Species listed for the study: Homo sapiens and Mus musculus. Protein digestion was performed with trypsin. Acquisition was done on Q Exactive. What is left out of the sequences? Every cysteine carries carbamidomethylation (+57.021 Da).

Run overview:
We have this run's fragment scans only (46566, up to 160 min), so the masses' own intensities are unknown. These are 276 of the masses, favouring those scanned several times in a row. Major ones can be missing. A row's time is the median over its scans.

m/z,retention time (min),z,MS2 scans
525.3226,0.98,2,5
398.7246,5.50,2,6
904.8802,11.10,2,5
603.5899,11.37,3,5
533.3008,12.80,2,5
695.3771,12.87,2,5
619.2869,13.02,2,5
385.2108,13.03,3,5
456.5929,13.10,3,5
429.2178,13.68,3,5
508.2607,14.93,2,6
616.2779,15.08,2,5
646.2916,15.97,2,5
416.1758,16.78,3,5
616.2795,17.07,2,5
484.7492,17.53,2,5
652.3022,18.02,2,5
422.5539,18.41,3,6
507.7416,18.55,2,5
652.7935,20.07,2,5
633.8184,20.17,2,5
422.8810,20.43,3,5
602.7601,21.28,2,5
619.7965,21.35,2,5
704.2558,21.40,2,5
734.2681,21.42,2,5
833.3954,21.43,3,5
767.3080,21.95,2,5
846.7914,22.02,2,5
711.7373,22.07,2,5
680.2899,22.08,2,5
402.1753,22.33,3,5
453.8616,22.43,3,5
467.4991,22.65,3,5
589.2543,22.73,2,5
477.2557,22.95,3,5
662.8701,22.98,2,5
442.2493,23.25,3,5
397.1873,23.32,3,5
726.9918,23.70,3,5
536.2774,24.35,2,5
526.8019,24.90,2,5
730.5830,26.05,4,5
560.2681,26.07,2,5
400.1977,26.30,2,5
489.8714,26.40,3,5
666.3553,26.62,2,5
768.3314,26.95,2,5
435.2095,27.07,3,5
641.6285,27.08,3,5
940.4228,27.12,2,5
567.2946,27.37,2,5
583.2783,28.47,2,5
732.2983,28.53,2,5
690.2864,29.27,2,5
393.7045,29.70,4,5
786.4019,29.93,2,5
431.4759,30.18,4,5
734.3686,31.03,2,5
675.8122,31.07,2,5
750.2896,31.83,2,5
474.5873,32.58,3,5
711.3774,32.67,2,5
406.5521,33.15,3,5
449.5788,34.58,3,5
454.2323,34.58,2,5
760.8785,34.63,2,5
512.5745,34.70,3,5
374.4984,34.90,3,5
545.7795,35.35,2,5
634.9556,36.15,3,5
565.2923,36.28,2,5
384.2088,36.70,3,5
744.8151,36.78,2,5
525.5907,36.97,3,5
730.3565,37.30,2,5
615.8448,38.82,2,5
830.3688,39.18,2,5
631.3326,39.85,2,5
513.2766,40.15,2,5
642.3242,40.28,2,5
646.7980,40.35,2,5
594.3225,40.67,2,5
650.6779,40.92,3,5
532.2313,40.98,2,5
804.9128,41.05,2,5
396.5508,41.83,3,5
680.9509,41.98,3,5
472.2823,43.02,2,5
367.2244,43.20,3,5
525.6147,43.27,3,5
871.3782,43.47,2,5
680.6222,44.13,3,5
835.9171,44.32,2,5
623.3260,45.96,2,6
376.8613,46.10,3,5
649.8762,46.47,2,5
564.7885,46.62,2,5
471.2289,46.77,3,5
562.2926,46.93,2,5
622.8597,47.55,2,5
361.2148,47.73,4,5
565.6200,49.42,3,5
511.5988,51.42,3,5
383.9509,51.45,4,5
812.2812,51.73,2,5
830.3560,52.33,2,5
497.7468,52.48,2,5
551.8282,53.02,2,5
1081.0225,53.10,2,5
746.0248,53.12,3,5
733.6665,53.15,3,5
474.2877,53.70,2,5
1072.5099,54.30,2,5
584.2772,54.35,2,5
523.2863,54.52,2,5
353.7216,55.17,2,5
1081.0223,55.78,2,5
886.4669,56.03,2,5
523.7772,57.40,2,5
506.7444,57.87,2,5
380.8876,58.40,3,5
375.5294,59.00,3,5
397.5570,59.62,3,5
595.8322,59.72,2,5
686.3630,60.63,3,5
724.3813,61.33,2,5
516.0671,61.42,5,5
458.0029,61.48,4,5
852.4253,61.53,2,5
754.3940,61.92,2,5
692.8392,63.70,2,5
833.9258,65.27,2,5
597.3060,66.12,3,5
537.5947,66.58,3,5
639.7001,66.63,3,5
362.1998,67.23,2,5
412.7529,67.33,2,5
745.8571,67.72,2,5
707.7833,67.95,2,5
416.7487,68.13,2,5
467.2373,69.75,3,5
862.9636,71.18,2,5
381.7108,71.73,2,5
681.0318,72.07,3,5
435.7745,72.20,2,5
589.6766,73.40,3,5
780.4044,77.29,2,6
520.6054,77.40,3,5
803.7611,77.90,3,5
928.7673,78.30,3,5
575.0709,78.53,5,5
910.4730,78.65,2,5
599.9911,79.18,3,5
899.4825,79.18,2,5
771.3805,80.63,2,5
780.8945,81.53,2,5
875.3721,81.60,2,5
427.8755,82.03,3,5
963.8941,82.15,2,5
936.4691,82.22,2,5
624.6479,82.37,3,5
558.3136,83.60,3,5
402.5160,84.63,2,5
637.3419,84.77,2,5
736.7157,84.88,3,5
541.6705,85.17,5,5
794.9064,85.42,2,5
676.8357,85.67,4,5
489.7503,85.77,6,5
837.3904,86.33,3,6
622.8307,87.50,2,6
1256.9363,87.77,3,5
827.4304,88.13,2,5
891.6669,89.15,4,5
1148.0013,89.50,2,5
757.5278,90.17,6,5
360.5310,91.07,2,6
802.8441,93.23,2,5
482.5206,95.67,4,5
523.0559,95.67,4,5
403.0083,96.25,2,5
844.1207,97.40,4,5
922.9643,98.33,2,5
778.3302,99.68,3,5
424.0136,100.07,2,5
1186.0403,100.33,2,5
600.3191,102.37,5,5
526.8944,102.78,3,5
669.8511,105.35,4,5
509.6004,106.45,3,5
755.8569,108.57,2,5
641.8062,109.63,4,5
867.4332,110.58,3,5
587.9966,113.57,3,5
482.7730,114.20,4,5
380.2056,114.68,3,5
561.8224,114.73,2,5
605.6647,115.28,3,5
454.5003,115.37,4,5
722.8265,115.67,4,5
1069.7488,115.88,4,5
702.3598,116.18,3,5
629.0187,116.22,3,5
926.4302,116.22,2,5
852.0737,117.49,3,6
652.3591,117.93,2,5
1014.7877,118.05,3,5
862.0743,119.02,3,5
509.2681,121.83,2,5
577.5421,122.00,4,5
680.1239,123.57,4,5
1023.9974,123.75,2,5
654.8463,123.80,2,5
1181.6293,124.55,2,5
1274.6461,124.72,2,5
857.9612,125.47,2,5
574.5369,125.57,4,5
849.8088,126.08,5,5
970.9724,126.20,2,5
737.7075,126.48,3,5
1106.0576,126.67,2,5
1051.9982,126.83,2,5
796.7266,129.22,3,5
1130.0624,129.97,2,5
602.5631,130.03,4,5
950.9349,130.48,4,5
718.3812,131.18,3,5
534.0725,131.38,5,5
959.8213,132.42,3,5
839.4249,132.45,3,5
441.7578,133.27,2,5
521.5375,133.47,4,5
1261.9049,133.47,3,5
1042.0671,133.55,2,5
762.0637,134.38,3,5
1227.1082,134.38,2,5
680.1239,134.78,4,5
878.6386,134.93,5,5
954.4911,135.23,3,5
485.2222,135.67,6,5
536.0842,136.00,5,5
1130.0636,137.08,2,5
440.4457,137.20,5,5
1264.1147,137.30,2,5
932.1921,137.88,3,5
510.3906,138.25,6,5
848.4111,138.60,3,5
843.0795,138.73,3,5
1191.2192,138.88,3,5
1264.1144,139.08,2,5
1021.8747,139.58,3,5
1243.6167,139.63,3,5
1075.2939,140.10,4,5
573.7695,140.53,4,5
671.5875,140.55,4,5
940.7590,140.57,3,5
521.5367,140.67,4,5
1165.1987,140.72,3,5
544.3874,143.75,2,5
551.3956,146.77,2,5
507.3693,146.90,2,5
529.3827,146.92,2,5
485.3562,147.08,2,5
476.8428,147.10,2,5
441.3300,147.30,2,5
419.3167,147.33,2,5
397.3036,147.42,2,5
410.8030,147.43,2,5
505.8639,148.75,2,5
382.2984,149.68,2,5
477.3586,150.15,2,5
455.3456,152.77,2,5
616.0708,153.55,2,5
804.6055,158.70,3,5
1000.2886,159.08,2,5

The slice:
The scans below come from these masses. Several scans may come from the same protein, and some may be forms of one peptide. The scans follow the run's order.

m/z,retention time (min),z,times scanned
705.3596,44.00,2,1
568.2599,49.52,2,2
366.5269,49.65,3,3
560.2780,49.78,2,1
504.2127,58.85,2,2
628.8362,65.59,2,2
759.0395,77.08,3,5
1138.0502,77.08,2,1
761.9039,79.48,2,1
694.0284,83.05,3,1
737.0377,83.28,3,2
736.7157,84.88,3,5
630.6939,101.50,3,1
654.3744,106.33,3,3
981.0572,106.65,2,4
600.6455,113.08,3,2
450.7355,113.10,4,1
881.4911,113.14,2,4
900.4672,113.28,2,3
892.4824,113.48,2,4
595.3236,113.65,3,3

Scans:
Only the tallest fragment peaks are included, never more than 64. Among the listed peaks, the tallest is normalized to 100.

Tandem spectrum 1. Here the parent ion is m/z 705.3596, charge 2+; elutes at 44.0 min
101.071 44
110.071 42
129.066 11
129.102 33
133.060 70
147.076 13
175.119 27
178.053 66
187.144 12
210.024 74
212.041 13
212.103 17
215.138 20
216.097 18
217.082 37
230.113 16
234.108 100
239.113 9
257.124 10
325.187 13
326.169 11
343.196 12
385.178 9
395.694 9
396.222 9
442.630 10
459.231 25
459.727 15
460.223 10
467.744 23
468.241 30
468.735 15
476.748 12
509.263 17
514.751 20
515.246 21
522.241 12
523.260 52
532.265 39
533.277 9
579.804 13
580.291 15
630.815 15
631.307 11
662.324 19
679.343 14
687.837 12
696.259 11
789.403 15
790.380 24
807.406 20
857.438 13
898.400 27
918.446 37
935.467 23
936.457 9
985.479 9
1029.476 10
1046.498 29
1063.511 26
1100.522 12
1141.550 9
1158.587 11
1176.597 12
Potential peptides:
* QTIAHQQQQLTN, secure
From: Poly(U)-binding-splicing factor PUF60 (PUF60, Q9UHX1, Homo sapiens)
Explained peaks:
- 101.071: a_1
- 110.071: immonium H
- 133.060: y_1
- 187.144: internal TI-CO
- 212.103: b_2-H2O
- 215.138: internal TI
- 216.097: y_2-H2O
- 217.082: y_2-NH3
- 230.113: b_2
- 234.108: y_2
- 257.124: internal QQ
- 325.187: b_3-H2O
- 326.169: b_3-NH3
- 343.196: b_3
- 395.694: b_7-NH3(2+)
- 396.222: b_4-H2O
- 459.231: b_8-H2O(2+)
- 459.727: b_8-NH3(2+)
- 468.241: b_8(2+)
- 522.241: internal HQQQ
- 523.260: b_9-H2O(2+)
- 532.265: b_9(2+)
- 533.277: b_5-H2O
- 579.804: b_10-H2O(2+)
- 580.291: b_10-NH3(2+)
- 630.815: b_11-NH3(2+)
- 662.324: b_6-NH3
- 679.343: b_6
- 789.403: b_7-H2O
- 790.380: b_7-NH3
- 807.406: b_7
- 918.446: b_8-NH3
- 935.467: b_8
- 1046.498: b_9-NH3
- 1063.511: b_9
- 1158.587: b_10-H2O
- 1176.597: b_10

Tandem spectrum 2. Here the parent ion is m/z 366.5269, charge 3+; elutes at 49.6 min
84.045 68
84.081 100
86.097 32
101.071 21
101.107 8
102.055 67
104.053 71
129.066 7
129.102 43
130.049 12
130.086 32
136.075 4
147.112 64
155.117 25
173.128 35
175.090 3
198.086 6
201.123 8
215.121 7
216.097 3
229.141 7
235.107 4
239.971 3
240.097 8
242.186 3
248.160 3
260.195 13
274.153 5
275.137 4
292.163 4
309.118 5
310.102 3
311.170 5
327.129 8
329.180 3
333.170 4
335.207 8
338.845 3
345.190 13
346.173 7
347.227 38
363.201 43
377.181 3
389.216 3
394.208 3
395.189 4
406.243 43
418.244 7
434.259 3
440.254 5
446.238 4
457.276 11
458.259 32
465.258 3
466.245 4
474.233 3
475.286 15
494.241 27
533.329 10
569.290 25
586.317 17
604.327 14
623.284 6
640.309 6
Potential peptides:
* KYAMEQSIK, secure
From: Poly(U)-binding-splicing factor PUF60 (PUF60, Q9UHX1, Homo sapiens)
Explained peaks:
- 84.045: immonium E-H2O
- 84.081: immonium K-NH3
- 86.097: immonium L/I
- 101.071: immonium Q
- 101.107: a_1
- 102.055: immonium E
- 104.053: immonium M
- 129.102: y_1-H2O
- 130.086: y_1-NH3
- 136.075: immonium Y
- 147.112: y_1
- 173.128: internal SI-CO
- 198.086: internal QS-H2O
- 201.123: internal SI
- 216.097: internal QS
- 229.141: y_4-H2O(2+)
- 235.107: internal YA
- 242.186: y_2-H2O
- 260.195: y_2
- 274.153: b_2-H2O
- 275.137: b_2-NH3
- 292.163: b_2
- 311.170: internal QSI-H2O
- 329.180: internal QSI
- 335.207: a_3
- 345.190: b_3-H2O
- 346.173: b_3-NH3
- 347.227: y_3
- 363.201: b_3
- 395.189: y_7-NH3(2+)
- 457.276: y_4-H2O
- 458.259: y_4-NH3
- 466.245: a_4
- 475.286: y_4
- 494.241: b_4
- 586.317: y_5-H2O
- 604.327: y_5
- 623.284: b_5

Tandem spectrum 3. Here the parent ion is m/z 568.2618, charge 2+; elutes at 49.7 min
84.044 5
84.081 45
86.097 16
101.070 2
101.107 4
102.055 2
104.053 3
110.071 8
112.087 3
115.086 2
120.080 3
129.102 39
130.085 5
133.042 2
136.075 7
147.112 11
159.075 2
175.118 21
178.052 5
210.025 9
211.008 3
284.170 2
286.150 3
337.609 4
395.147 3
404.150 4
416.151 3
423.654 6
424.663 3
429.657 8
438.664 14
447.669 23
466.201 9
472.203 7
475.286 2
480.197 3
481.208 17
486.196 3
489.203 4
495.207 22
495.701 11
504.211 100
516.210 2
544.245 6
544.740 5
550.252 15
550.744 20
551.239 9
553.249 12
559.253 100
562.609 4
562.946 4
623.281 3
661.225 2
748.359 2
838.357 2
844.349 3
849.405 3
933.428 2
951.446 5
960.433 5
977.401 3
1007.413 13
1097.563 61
Relative to scan 2, this peptide measures about 37.95 Da heavier. Shared peaks include that scan's y_1 and y_4. Moved by the same mass: scan 2's b_5 to 661.225.
Potential peptides:
* KYAMEQSIK and a calcium ion in place of two protons (+37.947 Da), position not fixed by the fragments, probable
From: Poly(U)-binding-splicing factor PUF60 (PUF60, Q9UHX1, Homo sapiens)
Explained peaks:
- 84.044: immonium Q-NH3
- 84.081: immonium K-NH3
- 86.097: immonium L/I
- 101.070: immonium Q
- 101.107: a_1
- 104.053: immonium M
- 129.102: y_1-H2O
- 130.085: y_1-NH3
- 136.075: immonium Y
- 147.112: y_1
- 395.147: b_6(2+)
- 429.657: b_7-H2O(2+)
- 438.664: b_7(2+)
- 475.286: y_4
- 486.196: b_8-H2O(2+)
- 495.207: b_8(2+)
- 495.701: y_8-NH3(2+)
- 504.211: y_8(2+)
- 559.253: precursor-H2O(2+)
- 661.225: b_5
- 844.349: y_7
- 1007.413: y_8

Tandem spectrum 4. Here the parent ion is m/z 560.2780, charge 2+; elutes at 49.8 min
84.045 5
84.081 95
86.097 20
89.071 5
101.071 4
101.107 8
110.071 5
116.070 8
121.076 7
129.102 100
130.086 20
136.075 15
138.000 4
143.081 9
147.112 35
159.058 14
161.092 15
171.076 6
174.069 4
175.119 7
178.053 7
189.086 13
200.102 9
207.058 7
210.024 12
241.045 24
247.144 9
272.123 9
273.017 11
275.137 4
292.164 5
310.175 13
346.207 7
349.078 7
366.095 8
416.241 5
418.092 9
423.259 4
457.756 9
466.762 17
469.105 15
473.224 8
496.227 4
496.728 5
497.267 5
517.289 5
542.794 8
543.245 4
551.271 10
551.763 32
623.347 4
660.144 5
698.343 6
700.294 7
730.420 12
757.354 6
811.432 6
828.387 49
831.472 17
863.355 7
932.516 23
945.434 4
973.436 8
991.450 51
Against scan 3, this peptide measures about 15.97 Da lighter. Recurring here: that scan's y_1. Shifted by that mass, divided by the ion's charge: scan 3's y_7 to 828.387, y_8 to 991.450, y_8(2+) to 496.227.
Potential peptides:
* KYAMEQSIK and a sodium ion in place of a proton (+21.982 Da), position not fixed by the fragments, probable
From: Poly(U)-binding-splicing factor PUF60 (PUF60, Q9UHX1, Homo sapiens)
Explained peaks:
- 84.045: immonium Q-NH3
- 84.081: immonium K-NH3
- 86.097: immonium L/I
- 101.071: immonium Q
- 101.107: a_1
- 129.102: y_1-H2O
- 130.086: y_1-NH3
- 136.075: immonium Y
- 147.112: y_1
- 275.137: b_2-NH3
- 292.164: b_2
- 496.227: y_8(2+)
- 496.728: y_8(2+) isotope
- 551.271: precursor-H2O(2+)
- 551.763: precursor-NH3(2+)
- 757.354: y_6
- 828.387: y_7
- 973.436: b_8
- 991.450: y_8

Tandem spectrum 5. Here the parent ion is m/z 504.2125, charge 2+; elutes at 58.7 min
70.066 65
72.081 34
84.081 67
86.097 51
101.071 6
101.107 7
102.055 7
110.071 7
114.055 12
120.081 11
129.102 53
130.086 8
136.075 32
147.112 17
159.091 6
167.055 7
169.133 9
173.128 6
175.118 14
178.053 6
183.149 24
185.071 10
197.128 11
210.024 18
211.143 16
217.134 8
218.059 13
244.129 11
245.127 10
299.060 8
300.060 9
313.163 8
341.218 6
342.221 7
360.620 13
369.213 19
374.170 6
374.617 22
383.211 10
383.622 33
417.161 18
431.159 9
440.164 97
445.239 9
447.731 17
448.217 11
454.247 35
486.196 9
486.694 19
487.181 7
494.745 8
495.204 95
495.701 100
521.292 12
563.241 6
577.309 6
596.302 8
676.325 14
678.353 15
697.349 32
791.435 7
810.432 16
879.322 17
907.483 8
Potential peptides: unassigned

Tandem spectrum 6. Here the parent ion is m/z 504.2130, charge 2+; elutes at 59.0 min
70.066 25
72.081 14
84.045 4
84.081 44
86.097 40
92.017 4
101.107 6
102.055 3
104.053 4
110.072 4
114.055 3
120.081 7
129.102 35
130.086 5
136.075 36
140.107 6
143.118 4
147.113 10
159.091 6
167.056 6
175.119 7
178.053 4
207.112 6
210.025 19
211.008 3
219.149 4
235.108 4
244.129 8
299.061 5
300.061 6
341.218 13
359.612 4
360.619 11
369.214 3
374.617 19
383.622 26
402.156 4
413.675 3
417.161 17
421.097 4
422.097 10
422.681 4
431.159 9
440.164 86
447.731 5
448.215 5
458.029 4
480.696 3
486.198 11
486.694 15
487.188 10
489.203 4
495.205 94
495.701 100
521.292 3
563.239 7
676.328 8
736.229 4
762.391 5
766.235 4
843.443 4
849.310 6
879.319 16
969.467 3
Potential peptides: none found

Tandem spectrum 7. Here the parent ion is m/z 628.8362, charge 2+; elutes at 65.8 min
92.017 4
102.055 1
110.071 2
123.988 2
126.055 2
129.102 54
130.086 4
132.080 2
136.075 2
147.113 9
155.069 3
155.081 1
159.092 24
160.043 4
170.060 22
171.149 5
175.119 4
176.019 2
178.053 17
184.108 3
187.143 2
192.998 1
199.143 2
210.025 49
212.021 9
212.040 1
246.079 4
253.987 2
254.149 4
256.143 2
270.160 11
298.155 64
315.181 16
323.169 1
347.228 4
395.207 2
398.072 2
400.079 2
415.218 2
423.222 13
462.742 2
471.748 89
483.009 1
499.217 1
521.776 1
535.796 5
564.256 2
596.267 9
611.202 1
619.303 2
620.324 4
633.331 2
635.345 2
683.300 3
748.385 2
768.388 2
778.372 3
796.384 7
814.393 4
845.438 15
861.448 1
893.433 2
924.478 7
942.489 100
Potential peptides:
* WKPPQGTDSIK, secure
From: Poly(U)-binding-splicing factor PUF60 (PUF60, Q9UHX1, Homo sapiens)
Explained peaks:
- 129.102: y_1-H2O
- 130.086: y_1-NH3
- 147.113: y_1
- 159.092: immonium W
- 298.155: b_2-NH3
- 315.181: b_2
- 323.169: internal PPQ
- 347.228: y_3
- 395.207: b_3-NH3
- 423.222: y_8(2+)
- 462.742: y_9-H2O(2+)
- 471.748: y_9(2+)
- 499.217: internal PQGTD
- 535.796: y_10(2+)
- 596.267: internal PPQGTD
- 620.324: y_6
- 748.385: y_7
- 845.438: y_8
- 924.478: y_9-H2O
- 942.489: y_9

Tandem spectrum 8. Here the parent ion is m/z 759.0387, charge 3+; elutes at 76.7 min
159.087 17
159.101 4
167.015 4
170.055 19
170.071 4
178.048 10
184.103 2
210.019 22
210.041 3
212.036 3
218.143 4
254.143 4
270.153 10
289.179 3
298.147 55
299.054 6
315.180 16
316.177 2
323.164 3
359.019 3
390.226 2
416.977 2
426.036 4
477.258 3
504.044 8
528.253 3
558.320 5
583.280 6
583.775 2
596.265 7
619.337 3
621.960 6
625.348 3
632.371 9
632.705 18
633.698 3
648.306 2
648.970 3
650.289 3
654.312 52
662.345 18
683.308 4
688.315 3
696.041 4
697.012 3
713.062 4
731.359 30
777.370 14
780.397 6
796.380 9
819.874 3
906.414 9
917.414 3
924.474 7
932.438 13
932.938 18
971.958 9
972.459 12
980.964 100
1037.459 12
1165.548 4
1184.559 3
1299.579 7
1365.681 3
Against scan 7, the neutral mass is about 1018.44 Da heavier. Recurring here: that scan's b_2. Moved by the same mass, divided by the ion's charge: scan 7's y_1 to 1165.548 (y_11 here), y_3 to 1365.681 (y_13 here), y_8(2+) to 932.438 (y_18(2+) here), y_9(2+) to 980.964 (y_19(2+) here).
Potential peptides:
* WKPPQGTDSIKMEN[+0.9840]GQSTAAK, secure
From: Poly(U)-binding-splicing factor PUF60 (PUF60, Q9UHX1, Homo sapiens)
Explained peaks:
- 315.180: b_2
- 323.164: y_7-NH3(2+)
- 583.280: y_11(2+)
- 596.265: internal PPQGTD
- 619.337: b_5-H2O
- 621.960: y_18(3+)
- 654.312: y_19(3+)
- 662.345: y_7
- 697.012: y_20(3+)
- 777.370: y_8
- 819.874: y_16(2+)
- 906.414: y_9
- 932.438: y_18(2+)
- 932.938: y_18(2+) isotope
- 971.958: y_19-H2O(2+)
- 972.459: y_19-NH3(2+)
- 980.964: y_19(2+)
- 1037.459: y_10
- 1165.548: y_11
- 1365.681: y_13

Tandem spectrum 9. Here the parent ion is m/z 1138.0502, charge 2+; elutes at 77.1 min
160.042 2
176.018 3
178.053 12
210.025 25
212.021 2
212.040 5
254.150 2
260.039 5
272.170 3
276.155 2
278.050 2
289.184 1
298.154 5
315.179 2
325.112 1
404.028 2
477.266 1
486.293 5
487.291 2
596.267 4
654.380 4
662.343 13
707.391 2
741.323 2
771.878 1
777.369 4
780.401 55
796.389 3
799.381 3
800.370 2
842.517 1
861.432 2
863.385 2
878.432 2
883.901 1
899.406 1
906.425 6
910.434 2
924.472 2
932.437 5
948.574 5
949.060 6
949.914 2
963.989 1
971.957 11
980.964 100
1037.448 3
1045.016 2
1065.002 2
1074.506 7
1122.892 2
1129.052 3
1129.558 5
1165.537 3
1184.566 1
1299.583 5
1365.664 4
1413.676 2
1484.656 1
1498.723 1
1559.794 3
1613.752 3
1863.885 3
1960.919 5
Same neutral mass as scan 8, at another charge and at about the same time. The peaks in common include that scan's y_7, y_8, y_9, y_10, y_11, y_13, y_18(2+) and y_19(2+).
Potential peptides:
* WKPPQGTDSIKMEN[+0.9840]GQSTAAK, secure
From: Poly(U)-binding-splicing factor PUF60 (PUF60, Q9UHX1, Homo sapiens)
Explained peaks:
- 289.184: y_3
- 298.154: b_2-NH3
- 315.179: b_2
- 477.266: y_5
- 596.267: internal PPQGTD
- 662.343: y_7
- 777.369: y_8
- 883.901: y_17(2+)
- 906.425: y_9
- 910.434: b_8
- 932.437: y_18(2+)
- 971.957: y_19-H2O(2+)
- 980.964: y_19(2+)
- 1037.448: y_10
- 1045.016: y_20(2+)
- 1065.002: b_20(2+)
- 1129.052: precursor-H2O(2+)
- 1129.558: precursor-NH3(2+)
- 1165.537: y_11
- 1365.664: y_13
- 1498.723: b_13
- 1613.752: b_14
- 1863.885: y_18
- 1960.919: y_19

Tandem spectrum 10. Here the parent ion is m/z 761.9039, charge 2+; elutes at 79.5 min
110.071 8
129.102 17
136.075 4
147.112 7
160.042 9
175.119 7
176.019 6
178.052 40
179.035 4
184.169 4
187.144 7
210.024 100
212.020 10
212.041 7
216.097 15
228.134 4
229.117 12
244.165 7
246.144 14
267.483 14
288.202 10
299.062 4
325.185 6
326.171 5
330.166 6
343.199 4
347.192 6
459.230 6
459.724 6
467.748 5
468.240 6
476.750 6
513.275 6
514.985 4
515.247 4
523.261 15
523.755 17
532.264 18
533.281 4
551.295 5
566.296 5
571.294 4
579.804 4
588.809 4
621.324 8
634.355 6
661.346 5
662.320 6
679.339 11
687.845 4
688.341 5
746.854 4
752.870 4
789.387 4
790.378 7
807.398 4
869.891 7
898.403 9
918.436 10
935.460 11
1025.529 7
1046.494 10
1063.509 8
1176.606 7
Against scan 1, this peptide measures about 113.09 Da heavier. Recurring here: scan 1's b_3, b_6, b_7, b_8, b_8(2+), b_9, b_9(2+) and b_10. Shifted by that mass: scan 1's y_1 to 246.144 (y_2 here), y_2 to 347.192 (y_3 here).
Potential peptides:
* QTIAHQQQQLTNL, secure
From: Poly(U)-binding-splicing factor PUF60 (PUF60, Q9UHX1, Homo sapiens)
Explained peaks:
- 110.071: immonium H
- 228.134: y_2-H2O
- 229.117: y_2-NH3
- 246.144: y_2
- 325.185: b_3-H2O
- 326.171: b_3-NH3
- 330.166: y_3-NH3
- 343.199: b_3
- 347.192: y_3
- 459.230: b_8-H2O(2+)
- 459.724: b_8-NH3(2+)
- 468.240: b_8(2+)
- 523.261: b_9-H2O(2+)
- 523.755: b_9-NH3(2+)
- 532.264: b_9(2+)
- 533.281: b_5-H2O
- 551.295: b_5
- 579.804: b_10-H2O(2+)
- 588.809: b_10(2+)
- 661.346: b_6-H2O
- 662.320: b_6-NH3
- 679.339: b_6
- 687.845: b_12-NH3(2+)
- 688.341: b_12-NH3(2+) isotope
- 789.387: b_7-H2O
- 790.378: b_7-NH3
- 807.398: b_7
- 918.436: b_8-NH3
- 935.460: b_8
- 1046.494: b_9-NH3
- 1063.509: b_9
- 1176.606: b_10

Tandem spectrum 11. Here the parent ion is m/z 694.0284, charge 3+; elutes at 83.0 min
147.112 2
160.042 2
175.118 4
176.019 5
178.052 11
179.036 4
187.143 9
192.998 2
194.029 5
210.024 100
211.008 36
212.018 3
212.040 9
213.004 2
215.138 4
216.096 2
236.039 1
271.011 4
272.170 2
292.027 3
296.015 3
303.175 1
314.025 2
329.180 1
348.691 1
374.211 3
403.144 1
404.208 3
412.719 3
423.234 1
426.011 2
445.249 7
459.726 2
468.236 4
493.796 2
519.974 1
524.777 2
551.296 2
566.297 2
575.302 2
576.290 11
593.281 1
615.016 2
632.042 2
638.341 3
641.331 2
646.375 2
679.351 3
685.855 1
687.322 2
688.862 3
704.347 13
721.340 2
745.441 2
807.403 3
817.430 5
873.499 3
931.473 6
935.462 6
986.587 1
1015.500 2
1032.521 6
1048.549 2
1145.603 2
Potential peptides:
* TIAHQQQQLTNLQMAAQR, secure
From: a variant or close relative of Poly(U)-binding-splicing factor PUF60 (PUF60, Q9UHX1, Homo sapiens)
Explained peaks:
- 175.118: y_1
- 187.143: a_2
- 215.138: b_2
- 303.175: y_2
- 329.180: internal LTN
- 374.211: y_3
- 404.208: b_7(2+)
- 423.234: b_4
- 445.249: y_4
- 459.726: b_8-NH3(2+)
- 468.236: b_8(2+)
- 524.777: b_9(2+)
- 551.296: b_5
- 566.297: b_10-H2O(2+)
- 575.302: b_10(2+)
- 576.290: y_5
- 679.351: b_6
- 687.322: y_6-NH3
- 688.862: b_12(2+)
- 704.347: y_6
- 807.403: b_7
- 817.430: y_7
- 931.473: y_8
- 935.462: b_8
- 1015.500: y_9-NH3
- 1032.521: y_9
- 1048.549: b_9
- 1145.603: y_10

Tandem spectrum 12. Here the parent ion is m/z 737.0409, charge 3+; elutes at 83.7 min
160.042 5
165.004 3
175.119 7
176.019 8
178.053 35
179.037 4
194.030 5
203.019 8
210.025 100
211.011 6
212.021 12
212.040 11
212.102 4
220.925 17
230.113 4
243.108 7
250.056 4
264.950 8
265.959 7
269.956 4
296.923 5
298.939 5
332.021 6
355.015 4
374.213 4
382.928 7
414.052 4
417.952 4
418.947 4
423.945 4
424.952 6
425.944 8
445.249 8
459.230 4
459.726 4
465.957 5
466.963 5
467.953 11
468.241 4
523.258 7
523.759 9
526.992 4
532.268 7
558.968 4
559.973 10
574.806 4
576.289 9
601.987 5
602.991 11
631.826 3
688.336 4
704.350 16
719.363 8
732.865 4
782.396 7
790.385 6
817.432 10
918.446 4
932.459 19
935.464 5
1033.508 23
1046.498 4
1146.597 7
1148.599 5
Relative to scan 11, the neutral mass is about 129.04 Da heavier. The peaks in common include scan 11's y_1, y_3, y_4, y_5, y_6 and y_7.
Potential peptides:
* QTIAHQQQQLTN[+0.9840]LQMAAQR, secure
From: a variant or close relative of Poly(U)-binding-splicing factor PUF60 (PUF60, Q9UHX1, Homo sapiens)
Explained peaks:
- 175.119: y_1
- 212.102: b_2-H2O
- 230.113: b_2
- 374.213: y_3
- 445.249: y_4
- 459.230: b_8-H2O(2+)
- 459.726: b_8-NH3(2+)
- 468.241: b_8(2+)
- 523.258: b_9-H2O(2+)
- 523.759: b_9-NH3(2+)
- 532.268: b_9(2+)
- 576.289: y_5
- 688.336: b_12-NH3(2+)
- 704.350: y_6
- 790.385: b_7-NH3
- 817.432: y_7
- 918.446: b_16(2+)
- 932.459: y_8
- 935.464: b_8
- 1033.508: y_9
- 1046.498: b_9-NH3
- 1146.597: y_10

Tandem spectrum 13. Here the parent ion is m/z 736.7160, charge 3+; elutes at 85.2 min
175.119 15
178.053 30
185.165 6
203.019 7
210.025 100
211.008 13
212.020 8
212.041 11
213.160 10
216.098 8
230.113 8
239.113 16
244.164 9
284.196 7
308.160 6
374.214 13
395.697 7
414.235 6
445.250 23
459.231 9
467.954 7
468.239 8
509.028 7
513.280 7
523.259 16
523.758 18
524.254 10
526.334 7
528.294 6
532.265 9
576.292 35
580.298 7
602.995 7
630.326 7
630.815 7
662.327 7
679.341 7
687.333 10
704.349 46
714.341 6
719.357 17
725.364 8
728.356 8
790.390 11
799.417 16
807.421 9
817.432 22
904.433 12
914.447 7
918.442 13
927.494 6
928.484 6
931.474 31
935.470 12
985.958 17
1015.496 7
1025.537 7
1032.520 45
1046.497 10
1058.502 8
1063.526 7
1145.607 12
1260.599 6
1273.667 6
Compared with scan 12, this peptide measures about 0.97 Da lighter. Shared peaks include that scan's b_8(2+), b_9(2+), y_1, y_3, y_4, y_5, y_6 and y_7. Shifted by that mass: scan 12's y_8 to 931.474, y_9 to 1032.520, y_10 to 1145.607.
Potential peptides:
* QTIAHQQQQLTNLQMAAQR, secure
From: a variant or close relative of Poly(U)-binding-splicing factor PUF60 (PUF60, Q9UHX1, Homo sapiens)
Explained peaks:
- 175.119: y_1
- 216.098: internal TN
- 230.113: b_2
- 374.214: y_3
- 395.697: b_7-NH3(2+)
- 414.235: b_4
- 445.250: y_4
- 459.231: b_8-H2O(2+)
- 468.239: b_8(2+)
- 523.259: b_9-H2O(2+)
- 523.758: b_9-NH3(2+)
- 532.265: b_9(2+)
- 576.292: y_5
- 580.298: b_10-NH3(2+)
- 630.326: b_11-H2O(2+)
- 630.815: b_11-NH3(2+)
- 662.327: b_6-NH3
- 704.349: y_6
- 790.390: b_7-NH3
- 817.432: y_7
- 914.447: y_8-NH3
- 918.442: b_8-NH3
- 931.474: y_8
- 935.470: b_8
- 1015.496: y_9-NH3
- 1032.520: y_9
- 1046.497: b_9-NH3
- 1063.526: b_9
- 1145.607: y_10
- 1273.667: y_11

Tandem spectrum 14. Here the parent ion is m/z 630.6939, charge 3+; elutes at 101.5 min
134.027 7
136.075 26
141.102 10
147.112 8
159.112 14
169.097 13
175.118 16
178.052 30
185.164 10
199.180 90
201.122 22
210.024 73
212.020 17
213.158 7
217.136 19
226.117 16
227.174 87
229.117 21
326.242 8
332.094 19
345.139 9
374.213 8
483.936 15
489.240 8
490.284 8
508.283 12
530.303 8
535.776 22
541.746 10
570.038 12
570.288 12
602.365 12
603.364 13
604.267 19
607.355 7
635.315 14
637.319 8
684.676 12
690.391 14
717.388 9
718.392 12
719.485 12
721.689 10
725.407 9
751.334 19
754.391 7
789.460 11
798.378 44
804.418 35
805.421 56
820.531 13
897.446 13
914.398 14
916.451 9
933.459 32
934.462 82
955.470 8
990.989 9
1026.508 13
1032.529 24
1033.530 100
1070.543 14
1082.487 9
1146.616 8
Potential peptides: unidentified

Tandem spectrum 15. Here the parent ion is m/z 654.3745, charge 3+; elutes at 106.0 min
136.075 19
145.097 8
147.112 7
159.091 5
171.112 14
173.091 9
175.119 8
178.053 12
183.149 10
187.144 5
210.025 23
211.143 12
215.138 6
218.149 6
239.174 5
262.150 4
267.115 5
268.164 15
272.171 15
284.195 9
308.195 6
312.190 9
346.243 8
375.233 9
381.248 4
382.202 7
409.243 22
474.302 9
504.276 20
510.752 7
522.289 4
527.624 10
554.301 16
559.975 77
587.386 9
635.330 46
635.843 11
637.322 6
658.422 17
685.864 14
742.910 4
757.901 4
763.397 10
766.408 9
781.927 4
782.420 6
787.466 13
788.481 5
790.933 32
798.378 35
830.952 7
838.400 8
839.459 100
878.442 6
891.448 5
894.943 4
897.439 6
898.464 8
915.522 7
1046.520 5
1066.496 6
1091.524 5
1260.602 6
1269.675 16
Potential peptides:
* LGLPPLTPEQQEALQKAK, secure
From: Poly(U)-binding-splicing factor PUF60 (PUF60, Q9UHX1, Homo sapiens)
Explained peaks:
- 147.112: y_1
- 171.112: b_2
- 218.149: y_2
- 268.164: internal GLP
- 284.195: b_3
- 308.195: internal LPP
- 312.190: internal PLT
- 346.243: y_3
- 381.248: b_4
- 409.243: internal PPLT
- 474.302: y_4
- 522.289: y_9(2+)
- 559.975: y_15(3+)
- 587.386: y_5
- 658.422: y_6
- 685.864: y_12(2+)
- 781.927: y_14-H2O(2+)
- 782.420: y_14-NH3(2+)
- 787.466: y_7
- 790.933: y_14(2+)
- 830.952: y_15-NH3(2+)
- 839.459: y_15(2+)
- 915.522: y_8
- 1269.675: y_11

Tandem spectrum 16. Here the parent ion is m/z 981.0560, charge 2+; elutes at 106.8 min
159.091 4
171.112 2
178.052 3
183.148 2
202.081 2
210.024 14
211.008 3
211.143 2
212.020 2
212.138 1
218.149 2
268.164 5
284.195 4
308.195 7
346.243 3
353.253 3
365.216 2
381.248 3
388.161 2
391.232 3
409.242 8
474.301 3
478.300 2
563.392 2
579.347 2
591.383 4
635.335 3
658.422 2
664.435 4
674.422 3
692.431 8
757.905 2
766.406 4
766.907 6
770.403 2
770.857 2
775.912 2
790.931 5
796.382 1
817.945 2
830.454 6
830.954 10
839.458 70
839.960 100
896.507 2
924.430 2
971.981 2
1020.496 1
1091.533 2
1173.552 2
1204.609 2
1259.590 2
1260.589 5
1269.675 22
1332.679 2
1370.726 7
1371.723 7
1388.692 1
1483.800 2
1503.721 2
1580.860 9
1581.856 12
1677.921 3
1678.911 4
Same neutral mass as scan 15, at another charge. Shared peaks include that scan's b_4, y_2, y_3, y_4, y_6, y_11, y_14(2+) and y_15(2+).
Potential peptides:
* LGLPPLTPEQQEALQKAK, secure
From: Poly(U)-binding-splicing factor PUF60 (PUF60, Q9UHX1, Homo sapiens)
Explained peaks:
- 171.112: b_2
- 183.148: internal LP-CO
- 211.143: internal LP
- 218.149: y_2
- 268.164: internal GLP
- 284.195: b_3
- 308.195: internal LPP
- 346.243: y_3
- 353.253: a_4
- 365.216: internal GLPP
- 381.248: b_4
- 409.242: internal PPLT
- 474.301: y_4
- 478.300: b_5
- 563.392: a_6
- 591.383: b_6
- 635.335: y_11(2+)
- 658.422: y_6
- 664.435: a_7
- 674.422: b_7-H2O
- 692.431: b_7
- 790.931: y_14(2+)
- 830.454: y_15-H2O(2+)
- 830.954: y_15-H2O(2+) isotope
- 839.458: y_15(2+)
- 839.960: y_15(2+) isotope
- 1269.675: y_11
- 1370.726: y_12
- 1371.723: y_12 isotope
- 1483.800: y_13
- 1580.860: y_14
- 1581.856: y_14 isotope
- 1677.921: y_15
- 1678.911: y_15 isotope

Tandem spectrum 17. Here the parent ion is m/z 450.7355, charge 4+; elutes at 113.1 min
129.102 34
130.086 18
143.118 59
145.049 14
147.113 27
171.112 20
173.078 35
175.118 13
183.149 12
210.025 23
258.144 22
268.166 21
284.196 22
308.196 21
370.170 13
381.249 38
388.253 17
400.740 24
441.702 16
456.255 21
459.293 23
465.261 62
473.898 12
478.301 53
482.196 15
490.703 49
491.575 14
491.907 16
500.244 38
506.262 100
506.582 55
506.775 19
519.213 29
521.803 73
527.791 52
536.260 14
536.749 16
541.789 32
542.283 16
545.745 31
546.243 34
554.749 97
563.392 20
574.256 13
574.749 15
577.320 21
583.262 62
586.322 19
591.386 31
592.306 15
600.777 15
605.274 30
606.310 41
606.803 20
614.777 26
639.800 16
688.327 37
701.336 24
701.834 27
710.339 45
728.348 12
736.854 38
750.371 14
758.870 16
Relative to scan 16, the neutral mass is about 161.18 Da lighter. Recurring here: scan 16's b_2, b_3, b_4, b_5 and b_6. Moved by the same mass, divided by the ion's charge: scan 16's y_11(2+) to 554.749 (y_9(2+) here), y_14(2+) to 710.339 (y_12(2+) here), y_15(2+) to 758.870 (y_13(2+) here).
Potential peptides:
* LGLPPLTPEQQEALQK and a calcium ion in place of two protons (+37.947 Da), position not fixed by the fragments, probable
From: Poly(U)-binding-splicing factor PUF60 (PUF60, Q9UHX1, Homo sapiens)
Explained peaks:
- 129.102: y_1-H2O
- 130.086: y_1-NH3
- 143.118: a_2
- 147.113: y_1
- 171.112: b_2
- 258.144: y_2-NH3
- 268.166: internal GLP
- 284.196: b_3
- 308.196: internal LPP
- 381.249: b_4
- 388.253: y_3
- 459.293: y_4
- 478.301: b_5
- 545.745: y_9-H2O(2+)
- 546.243: y_9-NH3(2+)
- 554.749: y_9(2+)
- 563.392: a_6
- 591.386: b_6
- 605.274: y_10(2+)
- 701.336: y_12-H2O(2+)
- 701.834: y_12-NH3(2+)
- 710.339: y_12(2+)
- 758.870: y_13(2+)

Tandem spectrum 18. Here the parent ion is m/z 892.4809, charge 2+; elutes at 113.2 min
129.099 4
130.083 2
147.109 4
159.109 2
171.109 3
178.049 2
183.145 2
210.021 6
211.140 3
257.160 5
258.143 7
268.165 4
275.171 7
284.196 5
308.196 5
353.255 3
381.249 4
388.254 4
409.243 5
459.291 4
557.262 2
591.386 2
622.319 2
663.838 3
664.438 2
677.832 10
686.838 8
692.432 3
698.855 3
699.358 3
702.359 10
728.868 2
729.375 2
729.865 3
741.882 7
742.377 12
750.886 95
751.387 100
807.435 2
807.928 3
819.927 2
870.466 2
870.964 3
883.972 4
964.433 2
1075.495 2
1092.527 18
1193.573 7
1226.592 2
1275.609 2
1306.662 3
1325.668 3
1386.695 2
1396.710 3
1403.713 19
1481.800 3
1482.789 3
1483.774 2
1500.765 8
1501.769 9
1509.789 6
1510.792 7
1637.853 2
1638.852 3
Against scan 17, the neutral mass is about 15.97 Da lighter. Recurring here: scan 17's b_3, b_4, b_6, y_3 and y_4. Shifted by that mass, divided by the ion's charge: that scan's y_12(2+) to 702.359, y_13(2+) to 750.886.
Potential peptides:
* LGLPPLTPEQQEALQK with a sodium ion in place of a proton (+21.982 Da); the site is not settled, probable
From: Poly(U)-binding-splicing factor PUF60 (PUF60, Q9UHX1, Homo sapiens)
Explained peaks:
- 257.160: y_2-H2O
- 258.143: y_2-NH3
- 268.165: internal GLP
- 275.171: y_2
- 284.196: b_3
- 308.196: internal LPP
- 353.255: a_4
- 381.249: b_4
- 388.254: y_3
- 409.243: internal PPLT
- 459.291: y_4
- 591.386: b_6
- 664.438: a_7
- 692.432: b_7
- 702.359: y_12(2+)
- 741.882: y_13-H2O(2+)
- 742.377: y_13-NH3(2+)
- 750.886: y_13(2+)
- 751.387: y_13(2+) isotope
- 807.435: y_14(2+)
- 883.972: precursor-NH3(2+)
- 1075.495: y_9-NH3
- 1092.527: y_9
- 1193.573: y_10
- 1306.662: y_11
- 1325.668: b_12
- 1386.695: y_12-NH3
- 1396.710: b_13
- 1403.713: y_12
- 1481.800: a_14
- 1500.765: y_13
- 1501.769: y_13 isotope
- 1509.789: b_14
- 1510.792: b_14 isotope
- 1637.853: b_15
- 1638.852: b_15 isotope

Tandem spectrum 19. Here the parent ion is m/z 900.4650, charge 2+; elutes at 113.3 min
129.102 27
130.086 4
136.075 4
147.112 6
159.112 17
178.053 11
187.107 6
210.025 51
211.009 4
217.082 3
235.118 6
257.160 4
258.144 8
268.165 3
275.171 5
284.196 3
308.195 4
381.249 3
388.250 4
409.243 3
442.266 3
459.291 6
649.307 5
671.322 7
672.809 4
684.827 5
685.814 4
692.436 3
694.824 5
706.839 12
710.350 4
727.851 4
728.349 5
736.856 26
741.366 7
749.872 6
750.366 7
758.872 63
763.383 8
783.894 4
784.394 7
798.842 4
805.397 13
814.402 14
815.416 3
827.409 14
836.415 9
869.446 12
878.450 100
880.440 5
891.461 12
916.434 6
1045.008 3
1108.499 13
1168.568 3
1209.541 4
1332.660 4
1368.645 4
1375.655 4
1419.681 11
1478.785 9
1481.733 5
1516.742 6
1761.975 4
The same neutral mass as scan 17, at another charge and at about the same time. A modification may sit on another residue here, which would move the fragments between the two sites. The peaks in common include scan 17's b_3, b_4, y_1, y_3, y_4, y_12(2+) and y_13(2+).
Potential peptides:
* LGLPPLTPEQQEALQK with a calcium ion in place of two protons (+37.947 Da) (unlocalised), probable
From: Poly(U)-binding-splicing factor PUF60 (PUF60, Q9UHX1, Homo sapiens)
Explained peaks:
- 129.102: y_1-H2O
- 130.086: y_1-NH3
- 147.112: y_1
- 257.160: y_2-H2O
- 258.144: y_2-NH3
- 268.165: internal GLP
- 275.171: y_2
- 284.196: b_3
- 308.195: internal LPP
- 381.249: b_4
- 388.250: y_3
- 409.243: internal PPLT
- 442.266: y_4-NH3
- 459.291: y_4
- 692.436: b_7
- 710.350: y_12(2+)
- 749.872: y_13-H2O(2+)
- 750.366: y_13-NH3(2+)
- 758.872: y_13(2+)
- 815.416: y_14(2+)
- 891.461: precursor-H2O(2+)
- 1108.499: y_9
- 1209.541: y_10
- 1419.681: y_12
- 1516.742: y_13

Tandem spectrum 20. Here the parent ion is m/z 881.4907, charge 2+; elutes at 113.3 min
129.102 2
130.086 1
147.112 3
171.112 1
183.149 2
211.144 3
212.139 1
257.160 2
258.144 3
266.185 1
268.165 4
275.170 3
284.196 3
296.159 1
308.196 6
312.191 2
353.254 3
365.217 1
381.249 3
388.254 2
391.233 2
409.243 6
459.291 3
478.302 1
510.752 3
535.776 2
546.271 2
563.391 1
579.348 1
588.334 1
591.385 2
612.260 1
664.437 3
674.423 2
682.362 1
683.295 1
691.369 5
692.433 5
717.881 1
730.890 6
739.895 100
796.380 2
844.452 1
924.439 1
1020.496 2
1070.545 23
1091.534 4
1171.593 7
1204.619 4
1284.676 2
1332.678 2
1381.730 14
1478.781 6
Relative to scan 18, the neutral mass is about 21.98 Da lighter. Shared peaks include that scan's b_3, b_4, b_6, b_7, y_2, y_3 and y_4. Moved by the same mass, divided by the ion's charge: scan 18's y_9 to 1070.545, y_10 to 1171.593, y_11 to 1284.676, y_12 to 1381.730, y_12(2+) to 691.369.
Potential peptides:
* LGLPPLTPEQQEALQK, secure
From: Poly(U)-binding-splicing factor PUF60 (PUF60, Q9UHX1, Homo sapiens)
Explained peaks:
- 129.102: y_1-H2O
- 130.086: y_1-NH3
- 147.112: y_1
- 171.112: b_2
- 183.149: internal LP-CO
- 211.144: internal LP
- 257.160: y_2-H2O
- 258.144: y_2-NH3
- 266.185: b_3-H2O
- 268.165: internal GLP
- 275.170: y_2
- 284.196: b_3
- 308.196: internal LPP
- 312.191: internal PLT
- 353.254: a_4
- 365.217: internal GLPP
- 381.249: b_4
- 388.254: y_3
- 409.243: internal PPLT
- 459.291: y_4
- 478.302: b_5
- 535.776: y_9(2+)
- 563.391: a_6
- 588.334: y_5
- 591.385: b_6
- 612.260: internal PEQQE
- 664.437: a_7
- 674.423: b_7-H2O
- 682.362: y_12-H2O(2+)
- 683.295: internal PEQQEA
- 691.369: y_12(2+)
- 692.433: b_7
- 730.890: y_13-H2O(2+)
- 739.895: y_13(2+)
- 844.452: y_7
- 1070.545: y_9
- 1171.593: y_10
- 1284.676: y_11
- 1381.730: y_12
- 1478.781: y_13

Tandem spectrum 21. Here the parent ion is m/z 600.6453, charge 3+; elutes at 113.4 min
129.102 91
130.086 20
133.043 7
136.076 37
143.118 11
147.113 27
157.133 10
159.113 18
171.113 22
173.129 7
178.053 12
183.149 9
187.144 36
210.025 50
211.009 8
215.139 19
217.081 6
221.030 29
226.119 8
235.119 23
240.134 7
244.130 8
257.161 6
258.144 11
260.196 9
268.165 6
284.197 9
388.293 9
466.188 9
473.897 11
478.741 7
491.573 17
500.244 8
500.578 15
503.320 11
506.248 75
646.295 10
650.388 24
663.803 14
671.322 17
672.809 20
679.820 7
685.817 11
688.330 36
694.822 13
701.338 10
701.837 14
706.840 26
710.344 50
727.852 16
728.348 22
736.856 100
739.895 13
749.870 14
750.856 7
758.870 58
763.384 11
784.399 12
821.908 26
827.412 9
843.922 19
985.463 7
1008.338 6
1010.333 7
Potential peptides:
* LGLPPLTPEQQEALQK with a calcium ion in place of two protons (+37.947 Da); the site is not settled, uncertain
From: Poly(U)-binding-splicing factor PUF60 (PUF60, Q9UHX1, Homo sapiens), if the peptide is right
Explained peaks:
- 129.102: y_1-H2O
- 130.086: y_1-NH3
- 143.118: a_2
- 147.113: y_1
- 171.113: b_2
- 257.161: y_2-H2O
- 258.144: y_2-NH3
- 268.165: internal GLP
- 284.197: b_3
- 506.248: y_13(3+)
- 701.338: y_12-H2O(2+)
- 701.837: y_12-H2O(2+) isotope
- 710.344: y_12(2+)
- 749.870: y_13-H2O(2+)
- 758.870: y_13(2+)
- 843.922: y_15(2+)

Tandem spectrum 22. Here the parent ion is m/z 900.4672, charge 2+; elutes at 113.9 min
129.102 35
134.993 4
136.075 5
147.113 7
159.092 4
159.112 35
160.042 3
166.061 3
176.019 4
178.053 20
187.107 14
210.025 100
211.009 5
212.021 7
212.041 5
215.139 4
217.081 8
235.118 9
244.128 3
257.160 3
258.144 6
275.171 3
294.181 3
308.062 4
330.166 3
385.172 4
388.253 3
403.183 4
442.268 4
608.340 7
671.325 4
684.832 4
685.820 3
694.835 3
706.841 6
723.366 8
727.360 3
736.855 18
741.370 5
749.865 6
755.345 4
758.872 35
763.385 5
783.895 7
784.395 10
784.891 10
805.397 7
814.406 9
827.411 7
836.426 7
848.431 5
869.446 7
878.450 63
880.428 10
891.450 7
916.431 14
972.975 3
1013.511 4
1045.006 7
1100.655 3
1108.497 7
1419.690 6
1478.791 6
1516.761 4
Potential peptides:
* LGLPPLTPEQQEALQK plus a potassium ion in place of a proton (+37.956 Da), site not determined, uncertain
From: Poly(U)-binding-splicing factor PUF60 (PUF60, Q9UHX1, Homo sapiens), if the peptide is right
Explained peaks:
- 129.102: y_1-H2O
- 147.113: y_1
- 257.160: y_2-H2O
- 258.144: y_2-NH3
- 275.171: y_2
- 388.253: y_3
- 442.268: y_4-NH3
- 749.865: y_13-H2O(2+)
- 758.872: y_13(2+)
- 827.411: y_7-NH3
- 891.450: precursor-H2O(2+)
- 1108.497: y_9
- 1419.690: y_12
- 1516.761: y_13

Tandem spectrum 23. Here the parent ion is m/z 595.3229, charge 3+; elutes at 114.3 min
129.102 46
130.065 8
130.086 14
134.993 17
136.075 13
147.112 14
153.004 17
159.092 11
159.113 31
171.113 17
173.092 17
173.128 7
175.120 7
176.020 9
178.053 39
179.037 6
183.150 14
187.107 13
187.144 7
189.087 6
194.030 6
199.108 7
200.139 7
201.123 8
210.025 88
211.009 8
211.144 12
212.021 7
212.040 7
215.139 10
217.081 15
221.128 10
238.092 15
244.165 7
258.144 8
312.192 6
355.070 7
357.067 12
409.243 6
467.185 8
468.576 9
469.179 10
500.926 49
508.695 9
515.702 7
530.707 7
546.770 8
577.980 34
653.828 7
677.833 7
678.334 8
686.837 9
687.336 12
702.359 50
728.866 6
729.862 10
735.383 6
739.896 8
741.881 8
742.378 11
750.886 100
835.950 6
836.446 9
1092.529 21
Potential peptides:
* LGLPPLTPEQQEALQK and a sodium ion in place of a proton (+21.982 Da), position not fixed by the fragments, uncertain
From: Poly(U)-binding-splicing factor PUF60 (PUF60, Q9UHX1, Homo sapiens), if the peptide is right
Explained peaks:
- 129.102: y_1-H2O
- 130.086: y_1-NH3
- 147.112: y_1
- 171.113: b_2
- 258.144: y_2-NH3
- 312.192: internal PLT
- 409.243: internal PPLT
- 500.926: y_13(3+)
- 546.770: y_9(2+)
- 653.828: y_11(2+)
- 702.359: y_12(2+)
- 741.881: y_13-H2O(2+)
- 742.378: y_13-NH3(2+)
- 750.886: y_13(2+)
- 1092.529: y_9

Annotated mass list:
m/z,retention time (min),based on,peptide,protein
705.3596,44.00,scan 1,QTIAHQQQQLTN,PUF60
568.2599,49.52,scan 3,"KYAMEQSIK plus a calcium ion in place of two protons (+37.947 Da), site not determined",PUF60
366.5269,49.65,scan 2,KYAMEQSIK,PUF60
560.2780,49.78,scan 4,KYAMEQSIK with a sodium ion in place of a proton (+21.982 Da) (unlocalised),PUF60
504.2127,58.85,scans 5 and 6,no label,-
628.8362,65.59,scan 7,WKPPQGTDSIK,PUF60
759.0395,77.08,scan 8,WKPPQGTDSIKMEN[+0.9840]GQSTAAK,PUF60
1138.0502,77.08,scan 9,WKPPQGTDSIKMEN[+0.9840]GQSTAAK,PUF60
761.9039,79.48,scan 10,QTIAHQQQQLTNL,PUF60
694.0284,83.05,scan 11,TIAHQQQQLTNLQMAAQR,a variant or close relative of PUF60
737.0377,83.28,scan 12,QTIAHQQQQLTN[+0.9840]LQMAAQR,a variant or close relative of PUF60
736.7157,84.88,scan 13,QTIAHQQQQLTNLQMAAQR,a variant or close relative of PUF60
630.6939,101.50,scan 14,no label,-
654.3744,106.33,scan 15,LGLPPLTPEQQEALQKAK,PUF60
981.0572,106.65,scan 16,LGLPPLTPEQQEALQKAK,PUF60
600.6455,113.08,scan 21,LGLPPLTPEQQEALQK + a calcium ion in place of two protons (+37.947 Da) (site open) (only a guess),"PUF60, if the peptide is right"
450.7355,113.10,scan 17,"LGLPPLTPEQQEALQK plus a calcium ion in place of two protons (+37.947 Da), site not determined",PUF60
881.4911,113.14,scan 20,LGLPPLTPEQQEALQK,PUF60
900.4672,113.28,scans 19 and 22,LGLPPLTPEQQEALQK + a calcium ion in place of two protons (+37.947 Da) (site open),PUF60
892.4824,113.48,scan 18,"LGLPPLTPEQQEALQK and a sodium ion in place of a proton (+21.982 Da), position not fixed by the fragments",PUF60
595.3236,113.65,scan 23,"LGLPPLTPEQQEALQK plus a sodium ion in place of a proton (+21.982 Da), site not determined (only a guess)","PUF60, if the peptide is right"

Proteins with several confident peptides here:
- Scans 1, 2, 3, 4, 7, 8, 9, 10, 11, 12, 13, 15, 16, 17, 18, 19 and 20: 9 peptides of Poly(U)-binding-splicing factor PUF60 (PUF60, Q9UHX1, Homo sapiens) or of its close relatives. Scans 21, 22 and 23 may belong here too.